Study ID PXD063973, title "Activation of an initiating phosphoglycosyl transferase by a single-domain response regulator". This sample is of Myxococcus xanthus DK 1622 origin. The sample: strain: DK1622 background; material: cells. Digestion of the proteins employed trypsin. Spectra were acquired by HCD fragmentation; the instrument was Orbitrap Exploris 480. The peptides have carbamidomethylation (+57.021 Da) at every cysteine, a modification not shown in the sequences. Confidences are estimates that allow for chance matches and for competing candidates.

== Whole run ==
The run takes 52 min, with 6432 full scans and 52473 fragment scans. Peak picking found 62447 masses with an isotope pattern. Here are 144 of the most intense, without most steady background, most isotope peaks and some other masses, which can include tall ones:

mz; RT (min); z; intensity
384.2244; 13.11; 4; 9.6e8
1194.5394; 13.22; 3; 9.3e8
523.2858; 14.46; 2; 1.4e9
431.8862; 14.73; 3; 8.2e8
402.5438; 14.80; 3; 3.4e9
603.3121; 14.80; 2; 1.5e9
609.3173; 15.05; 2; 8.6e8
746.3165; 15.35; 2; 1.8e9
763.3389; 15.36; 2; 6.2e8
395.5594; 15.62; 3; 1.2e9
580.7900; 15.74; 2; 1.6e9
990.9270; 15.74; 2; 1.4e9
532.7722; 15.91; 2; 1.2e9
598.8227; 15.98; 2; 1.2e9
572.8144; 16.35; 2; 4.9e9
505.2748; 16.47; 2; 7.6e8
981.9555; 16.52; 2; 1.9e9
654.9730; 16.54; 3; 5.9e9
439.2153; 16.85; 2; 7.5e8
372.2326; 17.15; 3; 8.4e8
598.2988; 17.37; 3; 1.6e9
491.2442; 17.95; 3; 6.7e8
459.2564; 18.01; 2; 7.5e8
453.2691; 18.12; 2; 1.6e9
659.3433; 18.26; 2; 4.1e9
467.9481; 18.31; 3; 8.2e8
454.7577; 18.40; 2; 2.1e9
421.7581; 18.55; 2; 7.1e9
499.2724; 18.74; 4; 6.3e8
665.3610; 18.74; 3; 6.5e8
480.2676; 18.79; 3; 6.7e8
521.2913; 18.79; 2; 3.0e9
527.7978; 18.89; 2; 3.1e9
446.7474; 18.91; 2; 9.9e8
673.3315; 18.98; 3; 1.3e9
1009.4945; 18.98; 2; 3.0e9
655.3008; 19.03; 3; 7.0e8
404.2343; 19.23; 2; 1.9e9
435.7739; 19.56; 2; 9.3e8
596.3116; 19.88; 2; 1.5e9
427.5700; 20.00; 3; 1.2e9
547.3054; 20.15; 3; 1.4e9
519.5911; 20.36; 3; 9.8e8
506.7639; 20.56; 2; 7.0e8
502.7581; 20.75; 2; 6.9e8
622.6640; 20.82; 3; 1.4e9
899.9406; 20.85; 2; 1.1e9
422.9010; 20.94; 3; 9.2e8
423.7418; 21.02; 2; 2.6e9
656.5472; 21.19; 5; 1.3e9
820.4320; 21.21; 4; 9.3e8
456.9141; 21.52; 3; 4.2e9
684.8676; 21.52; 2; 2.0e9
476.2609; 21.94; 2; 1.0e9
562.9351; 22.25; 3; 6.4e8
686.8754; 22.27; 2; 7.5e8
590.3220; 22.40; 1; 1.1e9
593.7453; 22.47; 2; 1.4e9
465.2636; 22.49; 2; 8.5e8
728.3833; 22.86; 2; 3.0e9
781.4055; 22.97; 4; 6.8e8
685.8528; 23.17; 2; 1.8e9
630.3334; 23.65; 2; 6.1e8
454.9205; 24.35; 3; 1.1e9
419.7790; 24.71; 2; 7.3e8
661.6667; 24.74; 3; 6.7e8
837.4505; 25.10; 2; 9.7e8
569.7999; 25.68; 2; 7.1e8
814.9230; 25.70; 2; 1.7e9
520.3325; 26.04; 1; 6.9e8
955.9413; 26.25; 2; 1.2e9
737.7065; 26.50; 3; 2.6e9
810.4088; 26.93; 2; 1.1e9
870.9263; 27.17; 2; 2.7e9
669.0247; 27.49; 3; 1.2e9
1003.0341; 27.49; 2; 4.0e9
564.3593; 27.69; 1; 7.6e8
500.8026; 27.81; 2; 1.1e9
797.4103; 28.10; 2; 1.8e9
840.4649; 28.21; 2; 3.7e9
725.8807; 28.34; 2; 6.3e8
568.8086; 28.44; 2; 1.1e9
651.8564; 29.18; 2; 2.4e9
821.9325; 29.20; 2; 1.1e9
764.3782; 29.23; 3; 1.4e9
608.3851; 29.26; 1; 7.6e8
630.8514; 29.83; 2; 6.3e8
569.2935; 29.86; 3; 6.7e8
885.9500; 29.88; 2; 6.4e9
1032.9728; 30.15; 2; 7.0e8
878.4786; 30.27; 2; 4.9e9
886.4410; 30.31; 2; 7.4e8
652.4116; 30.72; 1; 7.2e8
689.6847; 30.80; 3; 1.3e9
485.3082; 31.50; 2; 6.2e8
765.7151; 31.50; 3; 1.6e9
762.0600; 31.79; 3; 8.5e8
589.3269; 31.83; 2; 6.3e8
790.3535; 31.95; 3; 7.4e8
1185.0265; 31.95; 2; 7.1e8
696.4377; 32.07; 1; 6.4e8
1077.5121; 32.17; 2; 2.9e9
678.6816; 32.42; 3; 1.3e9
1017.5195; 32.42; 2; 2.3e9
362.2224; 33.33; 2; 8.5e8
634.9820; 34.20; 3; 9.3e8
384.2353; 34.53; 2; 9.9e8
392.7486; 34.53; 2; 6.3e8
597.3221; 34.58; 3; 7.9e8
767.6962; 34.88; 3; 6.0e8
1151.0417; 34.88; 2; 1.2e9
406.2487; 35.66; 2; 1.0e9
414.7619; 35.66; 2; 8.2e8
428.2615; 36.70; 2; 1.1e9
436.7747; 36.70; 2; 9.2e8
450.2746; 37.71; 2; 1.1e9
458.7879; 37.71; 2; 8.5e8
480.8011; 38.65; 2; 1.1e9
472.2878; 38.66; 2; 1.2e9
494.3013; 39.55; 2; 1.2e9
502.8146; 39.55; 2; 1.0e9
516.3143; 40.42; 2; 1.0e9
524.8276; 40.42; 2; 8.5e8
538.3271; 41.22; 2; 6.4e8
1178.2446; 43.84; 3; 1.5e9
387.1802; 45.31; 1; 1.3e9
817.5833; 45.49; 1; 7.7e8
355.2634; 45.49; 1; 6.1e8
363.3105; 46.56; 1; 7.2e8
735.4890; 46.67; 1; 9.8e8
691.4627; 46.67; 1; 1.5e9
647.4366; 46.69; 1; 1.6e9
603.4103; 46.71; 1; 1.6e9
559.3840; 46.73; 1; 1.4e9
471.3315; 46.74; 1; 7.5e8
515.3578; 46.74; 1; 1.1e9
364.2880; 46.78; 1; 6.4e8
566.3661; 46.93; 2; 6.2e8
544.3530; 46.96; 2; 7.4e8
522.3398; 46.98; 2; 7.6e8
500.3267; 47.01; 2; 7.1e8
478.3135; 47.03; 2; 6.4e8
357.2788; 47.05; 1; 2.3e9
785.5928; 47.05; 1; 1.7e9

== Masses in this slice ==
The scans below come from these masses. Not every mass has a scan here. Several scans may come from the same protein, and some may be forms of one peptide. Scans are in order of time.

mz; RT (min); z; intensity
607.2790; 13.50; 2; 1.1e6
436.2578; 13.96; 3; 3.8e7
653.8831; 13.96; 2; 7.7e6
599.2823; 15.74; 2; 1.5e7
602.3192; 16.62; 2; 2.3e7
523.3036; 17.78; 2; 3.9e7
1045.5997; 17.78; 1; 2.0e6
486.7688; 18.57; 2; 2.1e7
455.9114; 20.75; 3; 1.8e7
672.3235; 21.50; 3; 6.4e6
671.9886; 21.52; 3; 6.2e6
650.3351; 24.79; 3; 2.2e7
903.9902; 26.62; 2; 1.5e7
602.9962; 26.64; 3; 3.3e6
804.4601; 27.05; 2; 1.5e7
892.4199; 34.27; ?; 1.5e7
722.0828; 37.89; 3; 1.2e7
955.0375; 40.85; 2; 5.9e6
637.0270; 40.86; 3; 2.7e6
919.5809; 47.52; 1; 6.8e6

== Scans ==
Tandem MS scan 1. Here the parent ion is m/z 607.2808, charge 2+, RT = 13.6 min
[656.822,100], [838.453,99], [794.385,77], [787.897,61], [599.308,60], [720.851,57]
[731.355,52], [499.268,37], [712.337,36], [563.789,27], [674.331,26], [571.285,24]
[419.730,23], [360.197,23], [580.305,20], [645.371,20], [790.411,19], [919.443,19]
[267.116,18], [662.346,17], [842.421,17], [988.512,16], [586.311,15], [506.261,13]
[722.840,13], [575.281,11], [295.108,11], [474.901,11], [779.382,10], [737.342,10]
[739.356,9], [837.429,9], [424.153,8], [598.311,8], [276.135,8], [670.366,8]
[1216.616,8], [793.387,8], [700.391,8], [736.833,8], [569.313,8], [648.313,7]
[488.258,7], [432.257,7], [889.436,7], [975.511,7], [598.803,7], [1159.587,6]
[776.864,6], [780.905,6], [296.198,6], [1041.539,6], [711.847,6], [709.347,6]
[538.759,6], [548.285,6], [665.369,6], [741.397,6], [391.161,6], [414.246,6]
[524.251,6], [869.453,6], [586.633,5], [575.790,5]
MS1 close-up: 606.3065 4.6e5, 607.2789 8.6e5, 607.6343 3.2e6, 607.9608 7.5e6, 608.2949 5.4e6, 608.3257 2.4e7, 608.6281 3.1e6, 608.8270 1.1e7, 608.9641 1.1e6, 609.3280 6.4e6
Explained peaks: 506.26 is y4, 662.35 is y6, 790.41 is y7, 919.44 is y8, 295.11 is b2, 424.15 is b3, 267.12 is a2, 575.28 is prec-CH4SO²⁺
Peptide candidates:
  M(ox)FEQGVTTER, probable
Probable co-eluting peptide: M(ox)VINMGPSHPATHGTVR, charge 3, m/z 607.63; its peaks: 360.20 is b3, 432.26 is y4, 569.31 is y5, 670.37 is y6, 741.40 is y7, 838.45 is y8, 975.51 is y9, 1216.62 is y12

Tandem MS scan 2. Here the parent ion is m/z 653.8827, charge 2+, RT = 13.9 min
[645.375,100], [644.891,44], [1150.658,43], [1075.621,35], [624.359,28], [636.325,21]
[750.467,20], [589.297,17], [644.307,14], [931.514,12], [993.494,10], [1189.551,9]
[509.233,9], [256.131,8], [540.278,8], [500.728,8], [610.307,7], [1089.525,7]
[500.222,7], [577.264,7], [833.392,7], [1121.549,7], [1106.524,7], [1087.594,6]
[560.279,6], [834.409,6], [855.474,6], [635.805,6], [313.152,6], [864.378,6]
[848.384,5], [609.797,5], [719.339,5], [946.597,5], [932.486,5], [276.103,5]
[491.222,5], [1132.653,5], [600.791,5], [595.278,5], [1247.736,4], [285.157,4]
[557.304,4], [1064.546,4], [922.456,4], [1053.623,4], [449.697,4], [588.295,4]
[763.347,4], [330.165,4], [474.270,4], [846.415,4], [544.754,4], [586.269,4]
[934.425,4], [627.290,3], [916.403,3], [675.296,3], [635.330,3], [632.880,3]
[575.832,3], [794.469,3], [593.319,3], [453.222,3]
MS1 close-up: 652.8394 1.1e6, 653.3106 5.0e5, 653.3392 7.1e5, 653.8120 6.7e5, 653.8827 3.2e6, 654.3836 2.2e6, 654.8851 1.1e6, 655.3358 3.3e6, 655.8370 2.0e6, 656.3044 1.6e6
Explained peaks: 557.30 is y5, 855.47 is y8, 1053.62 is y10, 1150.66 is y11, 575.83 is y11²⁺, 750.47 is b7, 946.60 is b9, 1075.62 is b10, 1132.65 is b11, 540.28 is y5-NH3, 644.89 is prec-H2O²⁺, 645.38 is prec-NH3²⁺
Peptide candidates:
  RPVVVAQPVEGR, confident

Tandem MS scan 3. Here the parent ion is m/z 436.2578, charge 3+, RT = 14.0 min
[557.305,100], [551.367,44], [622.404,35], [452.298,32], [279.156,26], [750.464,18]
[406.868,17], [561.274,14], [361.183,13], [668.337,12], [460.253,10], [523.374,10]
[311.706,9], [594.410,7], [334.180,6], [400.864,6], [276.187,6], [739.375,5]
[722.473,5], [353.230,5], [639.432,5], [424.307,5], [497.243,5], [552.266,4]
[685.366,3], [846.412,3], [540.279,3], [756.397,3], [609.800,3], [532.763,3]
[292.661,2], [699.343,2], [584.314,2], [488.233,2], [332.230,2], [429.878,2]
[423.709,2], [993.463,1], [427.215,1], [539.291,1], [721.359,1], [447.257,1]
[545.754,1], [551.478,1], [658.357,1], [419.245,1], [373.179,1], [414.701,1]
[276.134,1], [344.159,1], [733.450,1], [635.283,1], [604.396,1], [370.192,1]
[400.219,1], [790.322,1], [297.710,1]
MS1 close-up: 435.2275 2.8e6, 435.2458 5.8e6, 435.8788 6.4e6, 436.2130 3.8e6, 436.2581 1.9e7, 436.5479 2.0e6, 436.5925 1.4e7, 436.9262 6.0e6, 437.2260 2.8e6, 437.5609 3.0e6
Explained peaks: 361.18 is y3, 460.25 is y4, 557.31 is y5, 279.16 is y5²⁺, 685.37 is y6, 756.40 is y7, 353.23 is b3, 452.30 is b4, 551.37 is b5, 276.19 is b5²⁺, 622.40 is b6, 311.71 is b6²⁺, 750.46 is b7, 344.16 is y3-NH3, 539.29 is y5-H2O, 540.28 is y5-NH3, 668.34 is y6-NH3, 334.18 is y6-H2O²⁺, 739.38 is y7-NH3, 370.19 is y7-NH3²⁺, 604.40 is b6-H2O, 523.37 is a5, 594.41 is a6, 722.47 is a7
Peptide candidates:
  RPVVVAQPVEGR, confident
Probable co-eluting peptide: SPGAFFDHDKGK, charge 3, m/z 435.88; its peaks: 332.23 is y3, 447.26 is y4, 584.31 is y5, 699.34 is y6, 846.41 is y7

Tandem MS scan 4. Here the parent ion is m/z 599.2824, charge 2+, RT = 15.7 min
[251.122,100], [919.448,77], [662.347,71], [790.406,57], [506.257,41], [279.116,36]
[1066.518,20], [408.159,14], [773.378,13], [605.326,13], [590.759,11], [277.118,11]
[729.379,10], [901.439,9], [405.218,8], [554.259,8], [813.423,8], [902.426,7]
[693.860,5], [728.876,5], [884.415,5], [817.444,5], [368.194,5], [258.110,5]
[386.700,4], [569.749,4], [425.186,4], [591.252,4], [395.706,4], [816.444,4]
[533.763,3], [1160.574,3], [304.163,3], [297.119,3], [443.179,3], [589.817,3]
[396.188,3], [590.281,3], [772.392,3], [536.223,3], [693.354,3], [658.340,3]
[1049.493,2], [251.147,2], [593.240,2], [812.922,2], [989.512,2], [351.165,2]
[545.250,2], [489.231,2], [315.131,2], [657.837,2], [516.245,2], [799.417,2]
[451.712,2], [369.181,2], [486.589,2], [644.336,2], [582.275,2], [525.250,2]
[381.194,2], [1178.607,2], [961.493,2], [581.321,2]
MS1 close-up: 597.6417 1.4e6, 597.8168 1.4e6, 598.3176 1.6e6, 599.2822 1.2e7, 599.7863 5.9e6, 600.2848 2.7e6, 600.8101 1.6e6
Compared with scan 1, the neutral mass is about 16.00 Da lighter. The peaks in common include that scan's y4, y6, y7 and y8. Shifted by that mass: scan 1's b2 to 279.12, b3 to 408.16.
Explained peaks: 304.16 is y2, 506.26 is y4, 605.33 is y5, 662.35 is y6, 790.41 is y7, 395.71 is y7²⁺, 919.45 is y8, 1066.52 is y9, 533.76 is y9²⁺, 279.12 is b2, 408.16 is b3, 536.22 is b4, 593.24 is b5, 489.23 is y4-NH3, 644.34 is y6-H2O, 772.39 is y7-H2O, 773.38 is y7-NH3, 386.70 is y7-H2O²⁺, 901.44 is y8-H2O, 902.43 is y8-NH3, 451.71 is y8-NH3²⁺, 1049.49 is y9-NH3, 525.25 is y9-NH3²⁺, 251.12 is a2, 590.28 is prec-H2O²⁺, 258.11 is internal-EQ, 277.12 is internal-FE, 297.12 is internal-EQG-H2O, 315.13 is internal-EQG
Peptide candidates:
  MFEQGVTTER, confident

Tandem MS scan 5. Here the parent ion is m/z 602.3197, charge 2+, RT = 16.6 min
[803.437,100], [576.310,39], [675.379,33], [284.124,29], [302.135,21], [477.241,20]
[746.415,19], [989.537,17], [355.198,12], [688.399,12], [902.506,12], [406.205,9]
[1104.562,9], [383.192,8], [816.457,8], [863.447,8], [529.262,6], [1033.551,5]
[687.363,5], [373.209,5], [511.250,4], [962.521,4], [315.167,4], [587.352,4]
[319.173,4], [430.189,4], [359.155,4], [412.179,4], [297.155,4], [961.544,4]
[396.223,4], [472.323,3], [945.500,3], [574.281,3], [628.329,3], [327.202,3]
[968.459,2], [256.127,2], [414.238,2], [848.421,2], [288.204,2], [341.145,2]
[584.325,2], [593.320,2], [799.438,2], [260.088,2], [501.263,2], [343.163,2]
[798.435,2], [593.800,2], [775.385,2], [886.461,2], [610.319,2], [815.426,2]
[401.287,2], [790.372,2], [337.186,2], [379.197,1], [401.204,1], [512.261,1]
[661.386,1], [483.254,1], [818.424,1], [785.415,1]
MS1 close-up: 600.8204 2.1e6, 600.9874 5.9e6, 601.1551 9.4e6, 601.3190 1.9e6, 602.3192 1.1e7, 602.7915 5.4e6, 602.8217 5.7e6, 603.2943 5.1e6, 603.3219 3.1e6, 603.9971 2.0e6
Explained peaks: 319.17 is y3, 406.21 is y4, 477.24 is y5, 576.31 is y6, 675.38 is y7, 746.42 is y8, 803.44 is y9, 902.51 is y10, 989.54 is y11, 1104.56 is y12, 302.14 is b3, 401.20 is b4, 529.26 is b6, 628.33 is b7, 798.44 is b9, 284.12 is b3-H2O, 383.19 is b4-H2O, 511.25 is b6-H2O, 610.32 is b7-H2O, 373.21 is a4, 501.26 is a6, 593.32 is prec-H2O²⁺, 315.17 is internal-SVGA, 327.20 is internal-VGAV, 359.16 is internal-DSVG
Peptide candidates:
  VDSVGAVVASGSR, confident
Probable co-eluting peptide: GSDEQTDALIR, charge 2, m/z 602.79; its peaks: 260.09 is b3, 288.20 is y2, 401.29 is y3, 472.32 is y4, 587.35 is y5, 688.40 is y6, 816.46 is y7, 945.50 is y8

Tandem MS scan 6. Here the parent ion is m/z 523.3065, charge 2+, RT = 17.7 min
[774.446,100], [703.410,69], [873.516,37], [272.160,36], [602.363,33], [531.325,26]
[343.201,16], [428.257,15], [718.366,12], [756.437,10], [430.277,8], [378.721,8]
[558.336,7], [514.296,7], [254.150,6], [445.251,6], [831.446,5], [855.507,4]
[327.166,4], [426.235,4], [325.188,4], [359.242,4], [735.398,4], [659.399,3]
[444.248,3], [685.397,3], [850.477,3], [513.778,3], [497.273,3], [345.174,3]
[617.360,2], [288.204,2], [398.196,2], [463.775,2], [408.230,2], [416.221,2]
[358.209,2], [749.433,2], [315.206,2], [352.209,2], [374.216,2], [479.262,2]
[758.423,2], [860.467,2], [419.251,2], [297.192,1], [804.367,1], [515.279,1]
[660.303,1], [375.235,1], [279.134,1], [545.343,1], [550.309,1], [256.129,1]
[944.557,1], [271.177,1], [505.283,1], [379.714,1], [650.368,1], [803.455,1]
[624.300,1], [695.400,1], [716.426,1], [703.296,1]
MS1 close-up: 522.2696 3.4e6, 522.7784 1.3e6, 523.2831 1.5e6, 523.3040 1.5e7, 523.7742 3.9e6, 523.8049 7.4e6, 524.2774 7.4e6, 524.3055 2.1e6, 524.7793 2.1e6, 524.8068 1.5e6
Explained peaks: 288.20 is y2, 359.24 is y3, 430.28 is y4, 531.33 is y5, 602.36 is y6, 703.41 is y7, 352.21 is y7²⁺, 774.45 is y8, 873.52 is y9, 944.56 is y10, 272.16 is b3, 343.20 is b4, 444.25 is b5, 515.28 is b6, 271.18 is y2-NH3, 685.40 is y7-H2O, 756.44 is y8-H2O, 378.72 is y8-H2O²⁺, 855.51 is y9-H2O, 428.26 is y9-H2O²⁺, 463.78 is y10-H2O²⁺, 254.15 is b3-H2O, 325.19 is b4-H2O, 426.24 is b5-H2O, 497.27 is b6-H2O, 315.21 is a4, 514.30 is prec-H2O²⁺
Peptide candidates:
  TAVATATAALR, probable

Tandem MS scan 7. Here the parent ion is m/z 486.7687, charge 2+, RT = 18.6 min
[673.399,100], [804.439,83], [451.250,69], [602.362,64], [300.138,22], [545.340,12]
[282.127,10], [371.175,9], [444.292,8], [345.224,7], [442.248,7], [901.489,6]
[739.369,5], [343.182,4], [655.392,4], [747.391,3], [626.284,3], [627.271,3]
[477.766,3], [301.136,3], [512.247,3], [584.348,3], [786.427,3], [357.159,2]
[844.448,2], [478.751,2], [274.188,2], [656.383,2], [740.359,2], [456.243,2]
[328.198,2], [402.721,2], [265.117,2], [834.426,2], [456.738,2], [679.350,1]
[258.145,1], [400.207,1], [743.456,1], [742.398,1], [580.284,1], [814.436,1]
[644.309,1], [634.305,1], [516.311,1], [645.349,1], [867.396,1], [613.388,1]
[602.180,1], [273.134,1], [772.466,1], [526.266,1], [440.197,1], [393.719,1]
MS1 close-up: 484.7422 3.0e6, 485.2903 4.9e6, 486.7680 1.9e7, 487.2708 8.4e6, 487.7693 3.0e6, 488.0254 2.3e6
Explained peaks: 345.22 is y3, 444.29 is y4, 545.34 is y5, 602.36 is y6, 673.40 is y7, 804.44 is y8, 402.72 is y8²⁺, 901.49 is y9, 451.25 is y9²⁺, 300.14 is b3, 371.18 is b4, 328.20 is y3-NH3, 584.35 is y6-H2O, 655.39 is y7-H2O, 786.43 is y8-H2O, 393.72 is y8-H2O²⁺, 442.25 is y9-H2O²⁺, 282.13 is b3-H2O, 343.18 is a4, 477.77 is prec-H2O²⁺, 258.15 is internal-GTV, 357.16 is internal-PMAG
Peptide candidates:
  APMAGTVLGR, confident

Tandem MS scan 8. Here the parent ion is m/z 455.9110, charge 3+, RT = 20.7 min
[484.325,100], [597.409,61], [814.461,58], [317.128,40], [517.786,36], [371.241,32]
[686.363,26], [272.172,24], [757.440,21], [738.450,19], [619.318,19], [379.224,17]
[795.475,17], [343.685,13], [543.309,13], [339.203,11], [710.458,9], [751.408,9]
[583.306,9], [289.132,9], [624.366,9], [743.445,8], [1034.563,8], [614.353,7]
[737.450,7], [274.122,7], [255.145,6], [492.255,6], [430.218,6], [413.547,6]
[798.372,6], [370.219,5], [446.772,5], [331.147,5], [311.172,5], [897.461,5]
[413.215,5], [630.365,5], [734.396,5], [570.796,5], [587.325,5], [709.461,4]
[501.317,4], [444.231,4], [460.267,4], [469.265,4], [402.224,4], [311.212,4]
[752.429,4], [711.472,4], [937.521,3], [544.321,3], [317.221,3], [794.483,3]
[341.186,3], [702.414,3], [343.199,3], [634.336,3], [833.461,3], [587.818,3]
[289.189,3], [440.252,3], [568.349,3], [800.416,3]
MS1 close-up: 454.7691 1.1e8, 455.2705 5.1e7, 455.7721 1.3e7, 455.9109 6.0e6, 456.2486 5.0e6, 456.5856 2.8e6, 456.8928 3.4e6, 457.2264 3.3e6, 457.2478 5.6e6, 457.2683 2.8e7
Explained peaks: 543.31 is y5, 614.35 is y6, 751.41 is y7, 937.52 is y9, 469.27 is y9²⁺, 1034.56 is y10, 517.79 is y10²⁺, 583.31 is y11²⁺, 734.40 is y7-NH3, 833.46 is y8-NH3
Peptide candidates:
  VTMPSVHAPLEGK, probable

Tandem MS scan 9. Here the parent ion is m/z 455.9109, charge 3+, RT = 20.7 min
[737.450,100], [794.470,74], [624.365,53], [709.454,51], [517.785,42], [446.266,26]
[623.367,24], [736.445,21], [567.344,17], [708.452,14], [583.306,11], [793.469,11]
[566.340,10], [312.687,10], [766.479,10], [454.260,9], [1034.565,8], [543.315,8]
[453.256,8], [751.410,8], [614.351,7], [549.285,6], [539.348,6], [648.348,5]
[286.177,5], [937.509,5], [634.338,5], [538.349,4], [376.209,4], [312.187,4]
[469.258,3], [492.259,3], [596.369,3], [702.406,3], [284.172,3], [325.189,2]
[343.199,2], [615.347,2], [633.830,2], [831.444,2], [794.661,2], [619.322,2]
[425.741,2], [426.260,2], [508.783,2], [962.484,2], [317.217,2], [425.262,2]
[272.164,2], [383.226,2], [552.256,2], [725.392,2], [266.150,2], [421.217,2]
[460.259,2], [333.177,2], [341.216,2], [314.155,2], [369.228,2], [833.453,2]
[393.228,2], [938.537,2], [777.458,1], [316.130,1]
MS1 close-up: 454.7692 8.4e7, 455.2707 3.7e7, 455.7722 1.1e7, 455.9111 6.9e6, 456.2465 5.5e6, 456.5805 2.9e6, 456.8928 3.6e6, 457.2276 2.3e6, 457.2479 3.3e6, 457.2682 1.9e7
Same precursor as scan 8 and at about the same time. The peaks in common include scan 8's y5, y6, y7, y9, y9²⁺, y10, y10²⁺ and y11²⁺.
Explained peaks: 333.18 is y3, 446.27 is y4, 543.32 is y5, 272.16 is y5²⁺, 614.35 is y6, 751.41 is y7, 376.21 is y7²⁺, 425.74 is y8²⁺, 937.51 is y9, 469.26 is y9²⁺, 1034.57 is y10, 517.79 is y10²⁺, 583.31 is y11²⁺, 633.83 is y12²⁺, 833.45 is y8-NH3, 460.26 is y9-H2O²⁺, 508.78 is y10-H2O²⁺, 314.16 is b3-H2O, 316.13 is internal-MPS, 421.22 is internal-PSVH, 492.26 is internal-PSVHA
Peptide candidates:
  VTMPSVHAPLEGK, confident

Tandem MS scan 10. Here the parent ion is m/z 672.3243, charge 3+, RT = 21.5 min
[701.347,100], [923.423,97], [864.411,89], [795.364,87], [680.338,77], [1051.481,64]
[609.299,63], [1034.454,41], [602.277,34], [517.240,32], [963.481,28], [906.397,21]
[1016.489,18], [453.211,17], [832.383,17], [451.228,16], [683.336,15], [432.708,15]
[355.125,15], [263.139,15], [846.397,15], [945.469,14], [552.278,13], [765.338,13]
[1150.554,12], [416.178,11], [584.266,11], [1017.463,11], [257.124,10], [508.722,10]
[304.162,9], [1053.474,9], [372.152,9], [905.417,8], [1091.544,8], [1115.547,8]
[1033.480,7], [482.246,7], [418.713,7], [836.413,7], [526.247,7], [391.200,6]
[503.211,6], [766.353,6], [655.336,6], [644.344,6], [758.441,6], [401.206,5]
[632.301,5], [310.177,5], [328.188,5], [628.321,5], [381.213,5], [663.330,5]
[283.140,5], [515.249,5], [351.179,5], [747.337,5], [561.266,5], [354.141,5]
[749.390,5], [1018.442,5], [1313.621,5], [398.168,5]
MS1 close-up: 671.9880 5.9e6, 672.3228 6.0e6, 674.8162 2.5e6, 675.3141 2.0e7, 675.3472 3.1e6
Explained peaks: 304.16 is y2, 451.23 is y3, 552.28 is y4, 609.30 is y5, 680.34 is y6, 795.36 is y7, 923.42 is y8, 1051.48 is y9, 526.25 is y9²⁺, 1150.55 is y10, 1313.62 is y11, 416.18 is b4, 503.21 is b5, 602.28 is b6, 701.35 is b7, 351.18 is b7²⁺, 864.41 is b8, 432.71 is b8²⁺, 963.48 is b9, 482.25 is b9²⁺, 1091.54 is b10, 905.42 is y8-H2O, 906.40 is y8-NH3, 453.21 is y8-H2O²⁺, 1033.48 is y9-H2O, 1034.45 is y9-NH3, 517.24 is y9-H2O²⁺, 283.14 is b3-H2O, 398.17 is b4-H2O, 584.27 is b6-H2O, 683.34 is b7-H2O, 846.40 is b8-H2O, 945.47 is b9-H2O, 836.41 is a8, 257.12 is internal-QQ, 263.14 is internal-VY, 372.15 is internal-QQD, 391.20 is internal-YVQ, 401.21 is internal-DSVV
Peptide candidates:
  N(deam)GKDSVVYVQQDAGTFER as its M+1 isotope, probable

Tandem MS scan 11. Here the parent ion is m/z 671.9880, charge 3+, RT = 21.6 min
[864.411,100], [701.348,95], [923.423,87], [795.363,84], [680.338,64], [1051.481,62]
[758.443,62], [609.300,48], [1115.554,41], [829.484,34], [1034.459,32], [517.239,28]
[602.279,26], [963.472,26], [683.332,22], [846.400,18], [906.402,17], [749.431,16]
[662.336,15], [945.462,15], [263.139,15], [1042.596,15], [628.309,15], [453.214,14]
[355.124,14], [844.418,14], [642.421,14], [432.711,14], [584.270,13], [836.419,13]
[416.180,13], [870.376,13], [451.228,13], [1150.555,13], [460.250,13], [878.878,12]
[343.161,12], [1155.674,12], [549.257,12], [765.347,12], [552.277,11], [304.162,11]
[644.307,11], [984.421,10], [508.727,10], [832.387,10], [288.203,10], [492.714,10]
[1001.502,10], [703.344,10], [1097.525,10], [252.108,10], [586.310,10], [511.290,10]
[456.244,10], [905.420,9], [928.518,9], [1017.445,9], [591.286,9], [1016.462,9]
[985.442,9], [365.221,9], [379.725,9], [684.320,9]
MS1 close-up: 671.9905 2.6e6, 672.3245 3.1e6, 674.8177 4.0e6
Explained peaks: 304.16 is y2, 451.23 is y3, 552.28 is y4, 609.30 is y5, 680.34 is y6, 795.36 is y7, 923.42 is y8, 1051.48 is y9, 1150.56 is y10, 416.18 is b4, 252.11 is b5²⁺, 602.28 is b6, 701.35 is b7, 864.41 is b8, 432.71 is b8²⁺, 963.47 is b9, 591.29 is y5-H2O, 905.42 is y8-H2O, 906.40 is y8-NH3, 453.21 is y8-H2O²⁺, 1034.46 is y9-NH3, 517.24 is y9-H2O²⁺, 584.27 is b6-H2O, 683.33 is b7-H2O, 684.32 is b7-NH3, 846.40 is b8-H2O, 945.46 is b9-H2O, 836.42 is a8, 263.14 is internal-VY
Peptide candidates:
  N(deam)GKDSVVYVQQDAGTFER, confident

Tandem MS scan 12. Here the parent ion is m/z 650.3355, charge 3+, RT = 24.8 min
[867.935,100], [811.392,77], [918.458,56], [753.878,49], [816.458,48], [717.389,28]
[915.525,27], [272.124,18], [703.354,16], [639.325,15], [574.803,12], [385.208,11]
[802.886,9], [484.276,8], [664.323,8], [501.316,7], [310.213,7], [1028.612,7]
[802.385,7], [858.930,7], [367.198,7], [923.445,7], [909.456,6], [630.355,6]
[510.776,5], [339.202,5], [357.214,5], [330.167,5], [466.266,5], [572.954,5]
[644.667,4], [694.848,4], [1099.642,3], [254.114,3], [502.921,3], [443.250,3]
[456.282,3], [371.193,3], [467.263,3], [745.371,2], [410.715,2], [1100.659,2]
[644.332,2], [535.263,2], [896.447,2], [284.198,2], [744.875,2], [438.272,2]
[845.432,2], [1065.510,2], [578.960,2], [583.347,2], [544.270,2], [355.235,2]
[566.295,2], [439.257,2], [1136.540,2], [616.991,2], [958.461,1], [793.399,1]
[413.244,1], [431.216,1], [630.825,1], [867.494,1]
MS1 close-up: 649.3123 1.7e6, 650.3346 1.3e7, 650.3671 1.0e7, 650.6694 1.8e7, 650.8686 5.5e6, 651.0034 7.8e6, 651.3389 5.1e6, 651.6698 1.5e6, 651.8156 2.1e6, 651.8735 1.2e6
Explained peaks: 664.32 is y6, 410.72 is y7²⁺, 467.26 is y8²⁺, 510.78 is y9²⁺, 574.80 is y10²⁺, 639.33 is y11²⁺, 703.35 is y12²⁺, 753.88 is y13²⁺, 811.39 is y14²⁺, 867.94 is y15²⁺, 578.96 is y15³⁺, 918.46 is y16²⁺, 443.25 is b4, 566.30 is y10-NH3²⁺, 694.85 is y12-NH3²⁺, 744.88 is y13-H2O²⁺, 745.37 is y13-NH3²⁺, 802.39 is y14-H2O²⁺, 802.89 is y14-NH3²⁺, 858.93 is y15-H2O²⁺, 909.46 is y16-H2O²⁺, 310.21 is b3-H2O, 644.33 is prec-H2O³⁺, 330.17 is internal-TLD, 431.22 is internal-TLDT, 644.67 is prec-H2O³⁺ M+1
Peptide candidates:
  ITLDTQEQSLRPGMFGR, confident
Probable co-eluting peptide: EAALVVSEGGVLR, charge 2, m/z 650.37; its peaks: 272.12 is b3, 385.21 is b4, 484.28 is b5, 501.32 is y5, 583.35 is b6, 630.36 is y6, 717.39 is y7, 816.46 is y8, 915.53 is y9, 1028.61 is y10, 1099.64 is y11

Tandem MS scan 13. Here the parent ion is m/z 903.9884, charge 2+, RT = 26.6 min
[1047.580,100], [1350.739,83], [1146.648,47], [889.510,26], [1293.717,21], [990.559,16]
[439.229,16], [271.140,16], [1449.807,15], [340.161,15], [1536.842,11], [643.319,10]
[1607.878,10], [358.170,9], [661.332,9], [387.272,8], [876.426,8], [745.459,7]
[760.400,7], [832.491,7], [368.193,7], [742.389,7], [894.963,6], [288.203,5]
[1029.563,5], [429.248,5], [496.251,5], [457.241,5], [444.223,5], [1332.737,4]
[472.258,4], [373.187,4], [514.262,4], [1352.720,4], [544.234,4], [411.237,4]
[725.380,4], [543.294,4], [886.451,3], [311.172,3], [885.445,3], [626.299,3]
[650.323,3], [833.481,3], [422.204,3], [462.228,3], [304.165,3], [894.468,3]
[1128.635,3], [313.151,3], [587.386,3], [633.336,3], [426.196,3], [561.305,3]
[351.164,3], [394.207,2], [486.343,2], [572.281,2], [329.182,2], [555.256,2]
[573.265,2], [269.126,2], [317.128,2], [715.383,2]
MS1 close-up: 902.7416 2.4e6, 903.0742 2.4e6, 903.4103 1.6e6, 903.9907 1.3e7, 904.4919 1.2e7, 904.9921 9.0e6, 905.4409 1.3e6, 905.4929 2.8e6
Explained peaks: 288.20 is y2, 387.27 is y3, 486.34 is y4, 587.39 is y5, 745.46 is y7, 832.49 is y8, 889.51 is y9, 990.56 is y10, 1047.58 is y11, 1146.65 is y12, 1293.72 is y13, 1350.74 is y14, 1449.81 is y15, 1536.84 is y16, 1607.88 is y17, 271.14 is b3, 358.17 is b4, 457.24 is b5, 514.26 is b6, 661.33 is b7, 760.40 is b8, 1029.56 is y11-H2O, 1128.64 is y12-H2O, 1332.74 is y14-H2O, 340.16 is b4-H2O, 439.23 is b5-H2O, 496.25 is b6-H2O, 643.32 is b7-H2O, 742.39 is b8-H2O, 429.25 is a5, 633.34 is a7, 304.17 is internal-VGF
Peptide candidates:
  AQASVGFVGTGSGTTVVLR, confident

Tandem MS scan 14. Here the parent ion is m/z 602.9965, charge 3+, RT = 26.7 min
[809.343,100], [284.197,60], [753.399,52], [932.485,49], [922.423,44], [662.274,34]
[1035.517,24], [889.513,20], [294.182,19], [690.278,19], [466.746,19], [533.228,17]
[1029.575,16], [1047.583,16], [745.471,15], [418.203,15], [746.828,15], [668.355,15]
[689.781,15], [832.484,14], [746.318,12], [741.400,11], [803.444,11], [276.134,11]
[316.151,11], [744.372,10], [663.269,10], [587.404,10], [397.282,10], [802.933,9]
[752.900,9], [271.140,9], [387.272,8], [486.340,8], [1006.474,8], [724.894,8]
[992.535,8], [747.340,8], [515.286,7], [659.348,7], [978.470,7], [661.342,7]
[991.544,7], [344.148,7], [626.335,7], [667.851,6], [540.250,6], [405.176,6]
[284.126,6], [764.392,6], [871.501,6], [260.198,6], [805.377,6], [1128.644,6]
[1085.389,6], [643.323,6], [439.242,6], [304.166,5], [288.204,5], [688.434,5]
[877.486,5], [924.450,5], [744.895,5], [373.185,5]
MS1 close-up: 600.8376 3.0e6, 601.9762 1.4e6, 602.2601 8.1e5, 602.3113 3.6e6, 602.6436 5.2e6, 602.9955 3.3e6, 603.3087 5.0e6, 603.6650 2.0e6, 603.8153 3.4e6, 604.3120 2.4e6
The same neutral mass as scan 13, at another charge and at about the same time. Recurring here: scan 13's b3, y2, y3, y4, y8, y9 and y11.
Explained peaks: 288.20 is y2, 387.27 is y3, 486.34 is y4, 688.43 is y6, 832.48 is y8, 889.51 is y9, 1047.58 is y11, 271.14 is b3, 871.50 is y9-H2O, 1029.58 is y11-H2O, 515.29 is y11-H2O²⁺, 1128.64 is y12-H2O, 643.32 is b7-H2O
Peptide candidates:
  AQASVGFVGTGSGTTVVLR, confident

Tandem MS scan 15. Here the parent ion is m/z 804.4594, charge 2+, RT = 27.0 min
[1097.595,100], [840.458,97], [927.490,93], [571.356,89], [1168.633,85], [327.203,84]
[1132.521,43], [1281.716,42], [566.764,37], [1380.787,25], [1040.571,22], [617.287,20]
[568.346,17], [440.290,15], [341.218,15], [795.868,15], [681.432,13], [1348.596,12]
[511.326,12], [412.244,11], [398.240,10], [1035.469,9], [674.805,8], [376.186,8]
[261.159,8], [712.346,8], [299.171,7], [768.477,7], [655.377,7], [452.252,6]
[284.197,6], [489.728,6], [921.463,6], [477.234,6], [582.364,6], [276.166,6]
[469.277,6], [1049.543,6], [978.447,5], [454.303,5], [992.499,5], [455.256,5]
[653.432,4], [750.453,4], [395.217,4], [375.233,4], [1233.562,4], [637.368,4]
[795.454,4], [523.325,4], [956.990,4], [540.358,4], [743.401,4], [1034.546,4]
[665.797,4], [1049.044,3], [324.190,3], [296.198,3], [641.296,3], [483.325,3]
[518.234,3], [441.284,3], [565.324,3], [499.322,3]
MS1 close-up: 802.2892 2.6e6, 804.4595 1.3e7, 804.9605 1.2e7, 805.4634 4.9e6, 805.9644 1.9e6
Explained peaks: 276.17 is y2, 375.23 is y3, 571.36 is y5, 743.40 is y7, 840.46 is y8, 927.49 is y9, 1040.57 is y10, 1097.60 is y11, 1168.63 is y12, 1281.72 is y13, 1380.79 is y14, 327.20 is b3, 440.29 is b4, 511.33 is b5, 568.35 is b6, 681.43 is b7, 750.45 is b8-H2O, 653.43 is a7, 795.45 is prec-H2O²⁺, 284.20 is internal-VIA, 296.20 is internal-PVV, 341.22 is internal-QVI
Peptide candidates:
  VQVIAGLSPGDPVVTR, confident

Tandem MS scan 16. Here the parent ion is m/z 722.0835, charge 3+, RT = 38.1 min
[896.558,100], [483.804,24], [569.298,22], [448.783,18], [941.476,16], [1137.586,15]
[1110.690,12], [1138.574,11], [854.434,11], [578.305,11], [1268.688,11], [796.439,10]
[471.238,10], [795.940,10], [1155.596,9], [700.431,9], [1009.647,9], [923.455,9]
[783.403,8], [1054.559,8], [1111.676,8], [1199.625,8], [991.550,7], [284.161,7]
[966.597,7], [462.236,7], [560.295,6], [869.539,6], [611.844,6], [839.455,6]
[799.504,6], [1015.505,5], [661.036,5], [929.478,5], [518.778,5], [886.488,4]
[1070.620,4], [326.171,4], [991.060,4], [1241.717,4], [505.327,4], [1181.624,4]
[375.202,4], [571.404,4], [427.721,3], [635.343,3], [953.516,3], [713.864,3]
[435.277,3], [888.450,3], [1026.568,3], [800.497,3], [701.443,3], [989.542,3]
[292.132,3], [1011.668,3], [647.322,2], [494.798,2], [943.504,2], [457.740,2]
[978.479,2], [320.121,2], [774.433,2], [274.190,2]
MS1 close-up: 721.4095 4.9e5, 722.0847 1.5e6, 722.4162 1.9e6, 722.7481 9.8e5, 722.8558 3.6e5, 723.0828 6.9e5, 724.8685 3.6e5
Explained peaks: 700.43 is y6, 799.50 is y7, 896.56 is y8, 448.78 is y8²⁺, 1009.65 is y9, 505.33 is y9²⁺, 1110.69 is y10, 783.40 is b7, 854.43 is b8, 427.72 is b8²⁺, 941.48 is b9, 471.24 is b9²⁺, 1054.56 is b10, 1155.60 is b11, 578.31 is b11²⁺, 1268.69 is b12, 326.17 is b6-NH3²⁺, 923.46 is b9-H2O, 462.24 is b9-H2O²⁺, 518.78 is b10-H2O²⁺, 1137.59 is b11-H2O, 1138.57 is b11-NH3, 569.30 is b11-H2O²⁺
Peptide candidates:
  VRIDSPDASLTLPVEAVLLR, probable

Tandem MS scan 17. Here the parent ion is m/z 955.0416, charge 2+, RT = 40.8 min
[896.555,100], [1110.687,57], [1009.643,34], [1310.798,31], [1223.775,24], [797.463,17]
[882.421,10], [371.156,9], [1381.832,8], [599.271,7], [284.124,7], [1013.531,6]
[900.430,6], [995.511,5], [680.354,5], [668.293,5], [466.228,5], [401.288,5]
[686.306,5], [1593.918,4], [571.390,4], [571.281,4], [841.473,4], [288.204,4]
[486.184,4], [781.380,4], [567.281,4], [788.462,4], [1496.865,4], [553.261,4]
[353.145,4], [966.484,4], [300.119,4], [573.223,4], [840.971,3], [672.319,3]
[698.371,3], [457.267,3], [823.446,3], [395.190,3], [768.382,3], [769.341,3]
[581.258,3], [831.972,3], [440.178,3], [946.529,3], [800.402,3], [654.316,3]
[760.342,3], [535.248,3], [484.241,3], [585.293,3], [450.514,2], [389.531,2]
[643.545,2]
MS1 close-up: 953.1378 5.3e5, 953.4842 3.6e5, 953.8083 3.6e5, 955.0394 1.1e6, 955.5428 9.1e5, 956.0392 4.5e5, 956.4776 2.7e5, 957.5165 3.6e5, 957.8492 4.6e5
Relative to scan 16, the neutral mass is about 255.16 Da lighter. Shared peaks include that scan's y8, y9 and y10. Moved by the same mass: scan 16's b8 to 599.27 (b6 here), b9 to 686.31 (b7 here), b11 to 900.43 (b9 here), b12 to 1013.53 (b10 here).
Explained peaks: 288.20 is y2, 401.29 is y3, 571.39 is y5, 896.56 is y8, 1009.64 is y9, 1110.69 is y10, 1223.78 is y11, 1310.80 is y12, 1381.83 is y13, 1496.87 is y14, 1593.92 is y15, 797.46 is y15²⁺, 840.97 is y16²⁺, 599.27 is b6, 686.31 is b7, 900.43 is b9, 1013.53 is b10, 788.46 is y15-H2O²⁺, 831.97 is y16-H2O²⁺, 395.19 is b4-H2O, 581.26 is b6-H2O, 668.29 is b7-H2O, 781.38 is b8-H2O, 882.42 is b9-H2O, 995.51 is b10-H2O, 946.53 is prec-NH3²⁺, 284.12 is internal-PDA, 300.12 is internal-DSP, 371.16 is internal-SPDA, 484.24 is internal-PDASL, 841.47 is y16²⁺ M+1
Peptide candidates:
  IDSPDASLTLPVEAVLLR, probable

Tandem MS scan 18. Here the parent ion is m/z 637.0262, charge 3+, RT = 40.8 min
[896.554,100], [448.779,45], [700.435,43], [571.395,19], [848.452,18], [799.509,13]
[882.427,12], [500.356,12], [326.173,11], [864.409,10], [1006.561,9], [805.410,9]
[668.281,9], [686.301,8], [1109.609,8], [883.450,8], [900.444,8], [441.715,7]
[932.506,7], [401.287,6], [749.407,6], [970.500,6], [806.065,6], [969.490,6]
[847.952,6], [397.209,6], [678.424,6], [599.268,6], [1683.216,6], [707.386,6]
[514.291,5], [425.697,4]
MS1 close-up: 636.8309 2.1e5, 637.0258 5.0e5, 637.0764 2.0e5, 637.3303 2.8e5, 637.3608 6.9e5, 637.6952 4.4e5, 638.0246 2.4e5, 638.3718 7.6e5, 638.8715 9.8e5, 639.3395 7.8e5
The same neutral mass as scan 17, in a different charge state and at about the same time. Shared peaks include scan 17's b6, b7, b9, y3, y5 and y8.
Explained peaks: 401.29 is y3, 500.36 is y4, 571.40 is y5, 700.44 is y6, 799.51 is y7, 896.55 is y8, 448.78 is y8²⁺, 599.27 is b6, 686.30 is b7, 900.44 is b9, 668.28 is b7-H2O, 882.43 is b9-H2O, 326.17 is internal-PVE, 397.21 is internal-PVEA
Peptide candidates:
  IDSPDASLTLPVEAVLLR, confident

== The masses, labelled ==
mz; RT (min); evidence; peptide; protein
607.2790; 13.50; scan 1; M(ox)FEQGVTTER; Cobalt-zinc-cadmium resistance protein (Q1CVN0)
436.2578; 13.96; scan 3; RPVVVAQPVEGR; Cobalt-zinc-cadmium resistance protein (Q1CVN0)
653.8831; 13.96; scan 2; RPVVVAQPVEGR; Cobalt-zinc-cadmium resistance protein (Q1CVN0)
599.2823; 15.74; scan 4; MFEQGVTTER; Cobalt-zinc-cadmium resistance protein (Q1CVN0)
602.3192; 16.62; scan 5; VDSVGAVVASGSR; Cobalt-zinc-cadmium resistance protein (Q1CVN0)
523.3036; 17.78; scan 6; TAVATATAALR; Cobalt-zinc-cadmium resistance protein (Q1CVN0)
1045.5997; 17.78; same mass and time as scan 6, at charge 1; TAVATATAALR; Cobalt-zinc-cadmium resistance protein (Q1CVN0)
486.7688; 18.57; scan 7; APMAGTVLGR; Cobalt-zinc-cadmium resistance protein (Q1CVN0)
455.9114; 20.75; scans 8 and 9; VTMPSVHAPLEGK; Cobalt-zinc-cadmium resistance protein (Q1CVN0)
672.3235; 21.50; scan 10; N(deam)GKDSVVYVQQDAGTFER as its M+1 isotope; Cobalt-zinc-cadmium resistance protein (Q1CVN0)
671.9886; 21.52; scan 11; N(deam)GKDSVVYVQQDAGTFER; Cobalt-zinc-cadmium resistance protein (Q1CVN0)
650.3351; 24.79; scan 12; ITLDTQEQSLRPGMFGR; Cobalt-zinc-cadmium resistance protein (Q1CVN0)
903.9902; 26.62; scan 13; AQASVGFVGTGSGTTVVLR; Cobalt-zinc-cadmium resistance protein (Q1CVN0)
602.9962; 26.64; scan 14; AQASVGFVGTGSGTTVVLR; Cobalt-zinc-cadmium resistance protein (Q1CVN0)
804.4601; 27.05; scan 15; VQVIAGLSPGDPVVTR; Cobalt-zinc-cadmium resistance protein (Q1CVN0)
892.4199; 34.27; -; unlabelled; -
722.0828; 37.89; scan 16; VRIDSPDASLTLPVEAVLLR; Cobalt-zinc-cadmium resistance protein (Q1CVN0)
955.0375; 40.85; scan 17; IDSPDASLTLPVEAVLLR; Cobalt-zinc-cadmium resistance protein (Q1CVN0)
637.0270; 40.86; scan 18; IDSPDASLTLPVEAVLLR; Cobalt-zinc-cadmium resistance protein (Q1CVN0)
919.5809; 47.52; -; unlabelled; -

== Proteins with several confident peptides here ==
- Scans 1, 2, 3, 4, 5, 6, 7, 8, 9, 10, 11, 12, 13, 14, 15, 16, 17 and 18: 12 peptides of Cobalt-zinc-cadmium resistance protein (MXAN_7438, Q1CVN0). These scans cover residues 117-127, 139-148, 167-195, 241-266 and 272-354 of its 367 residues.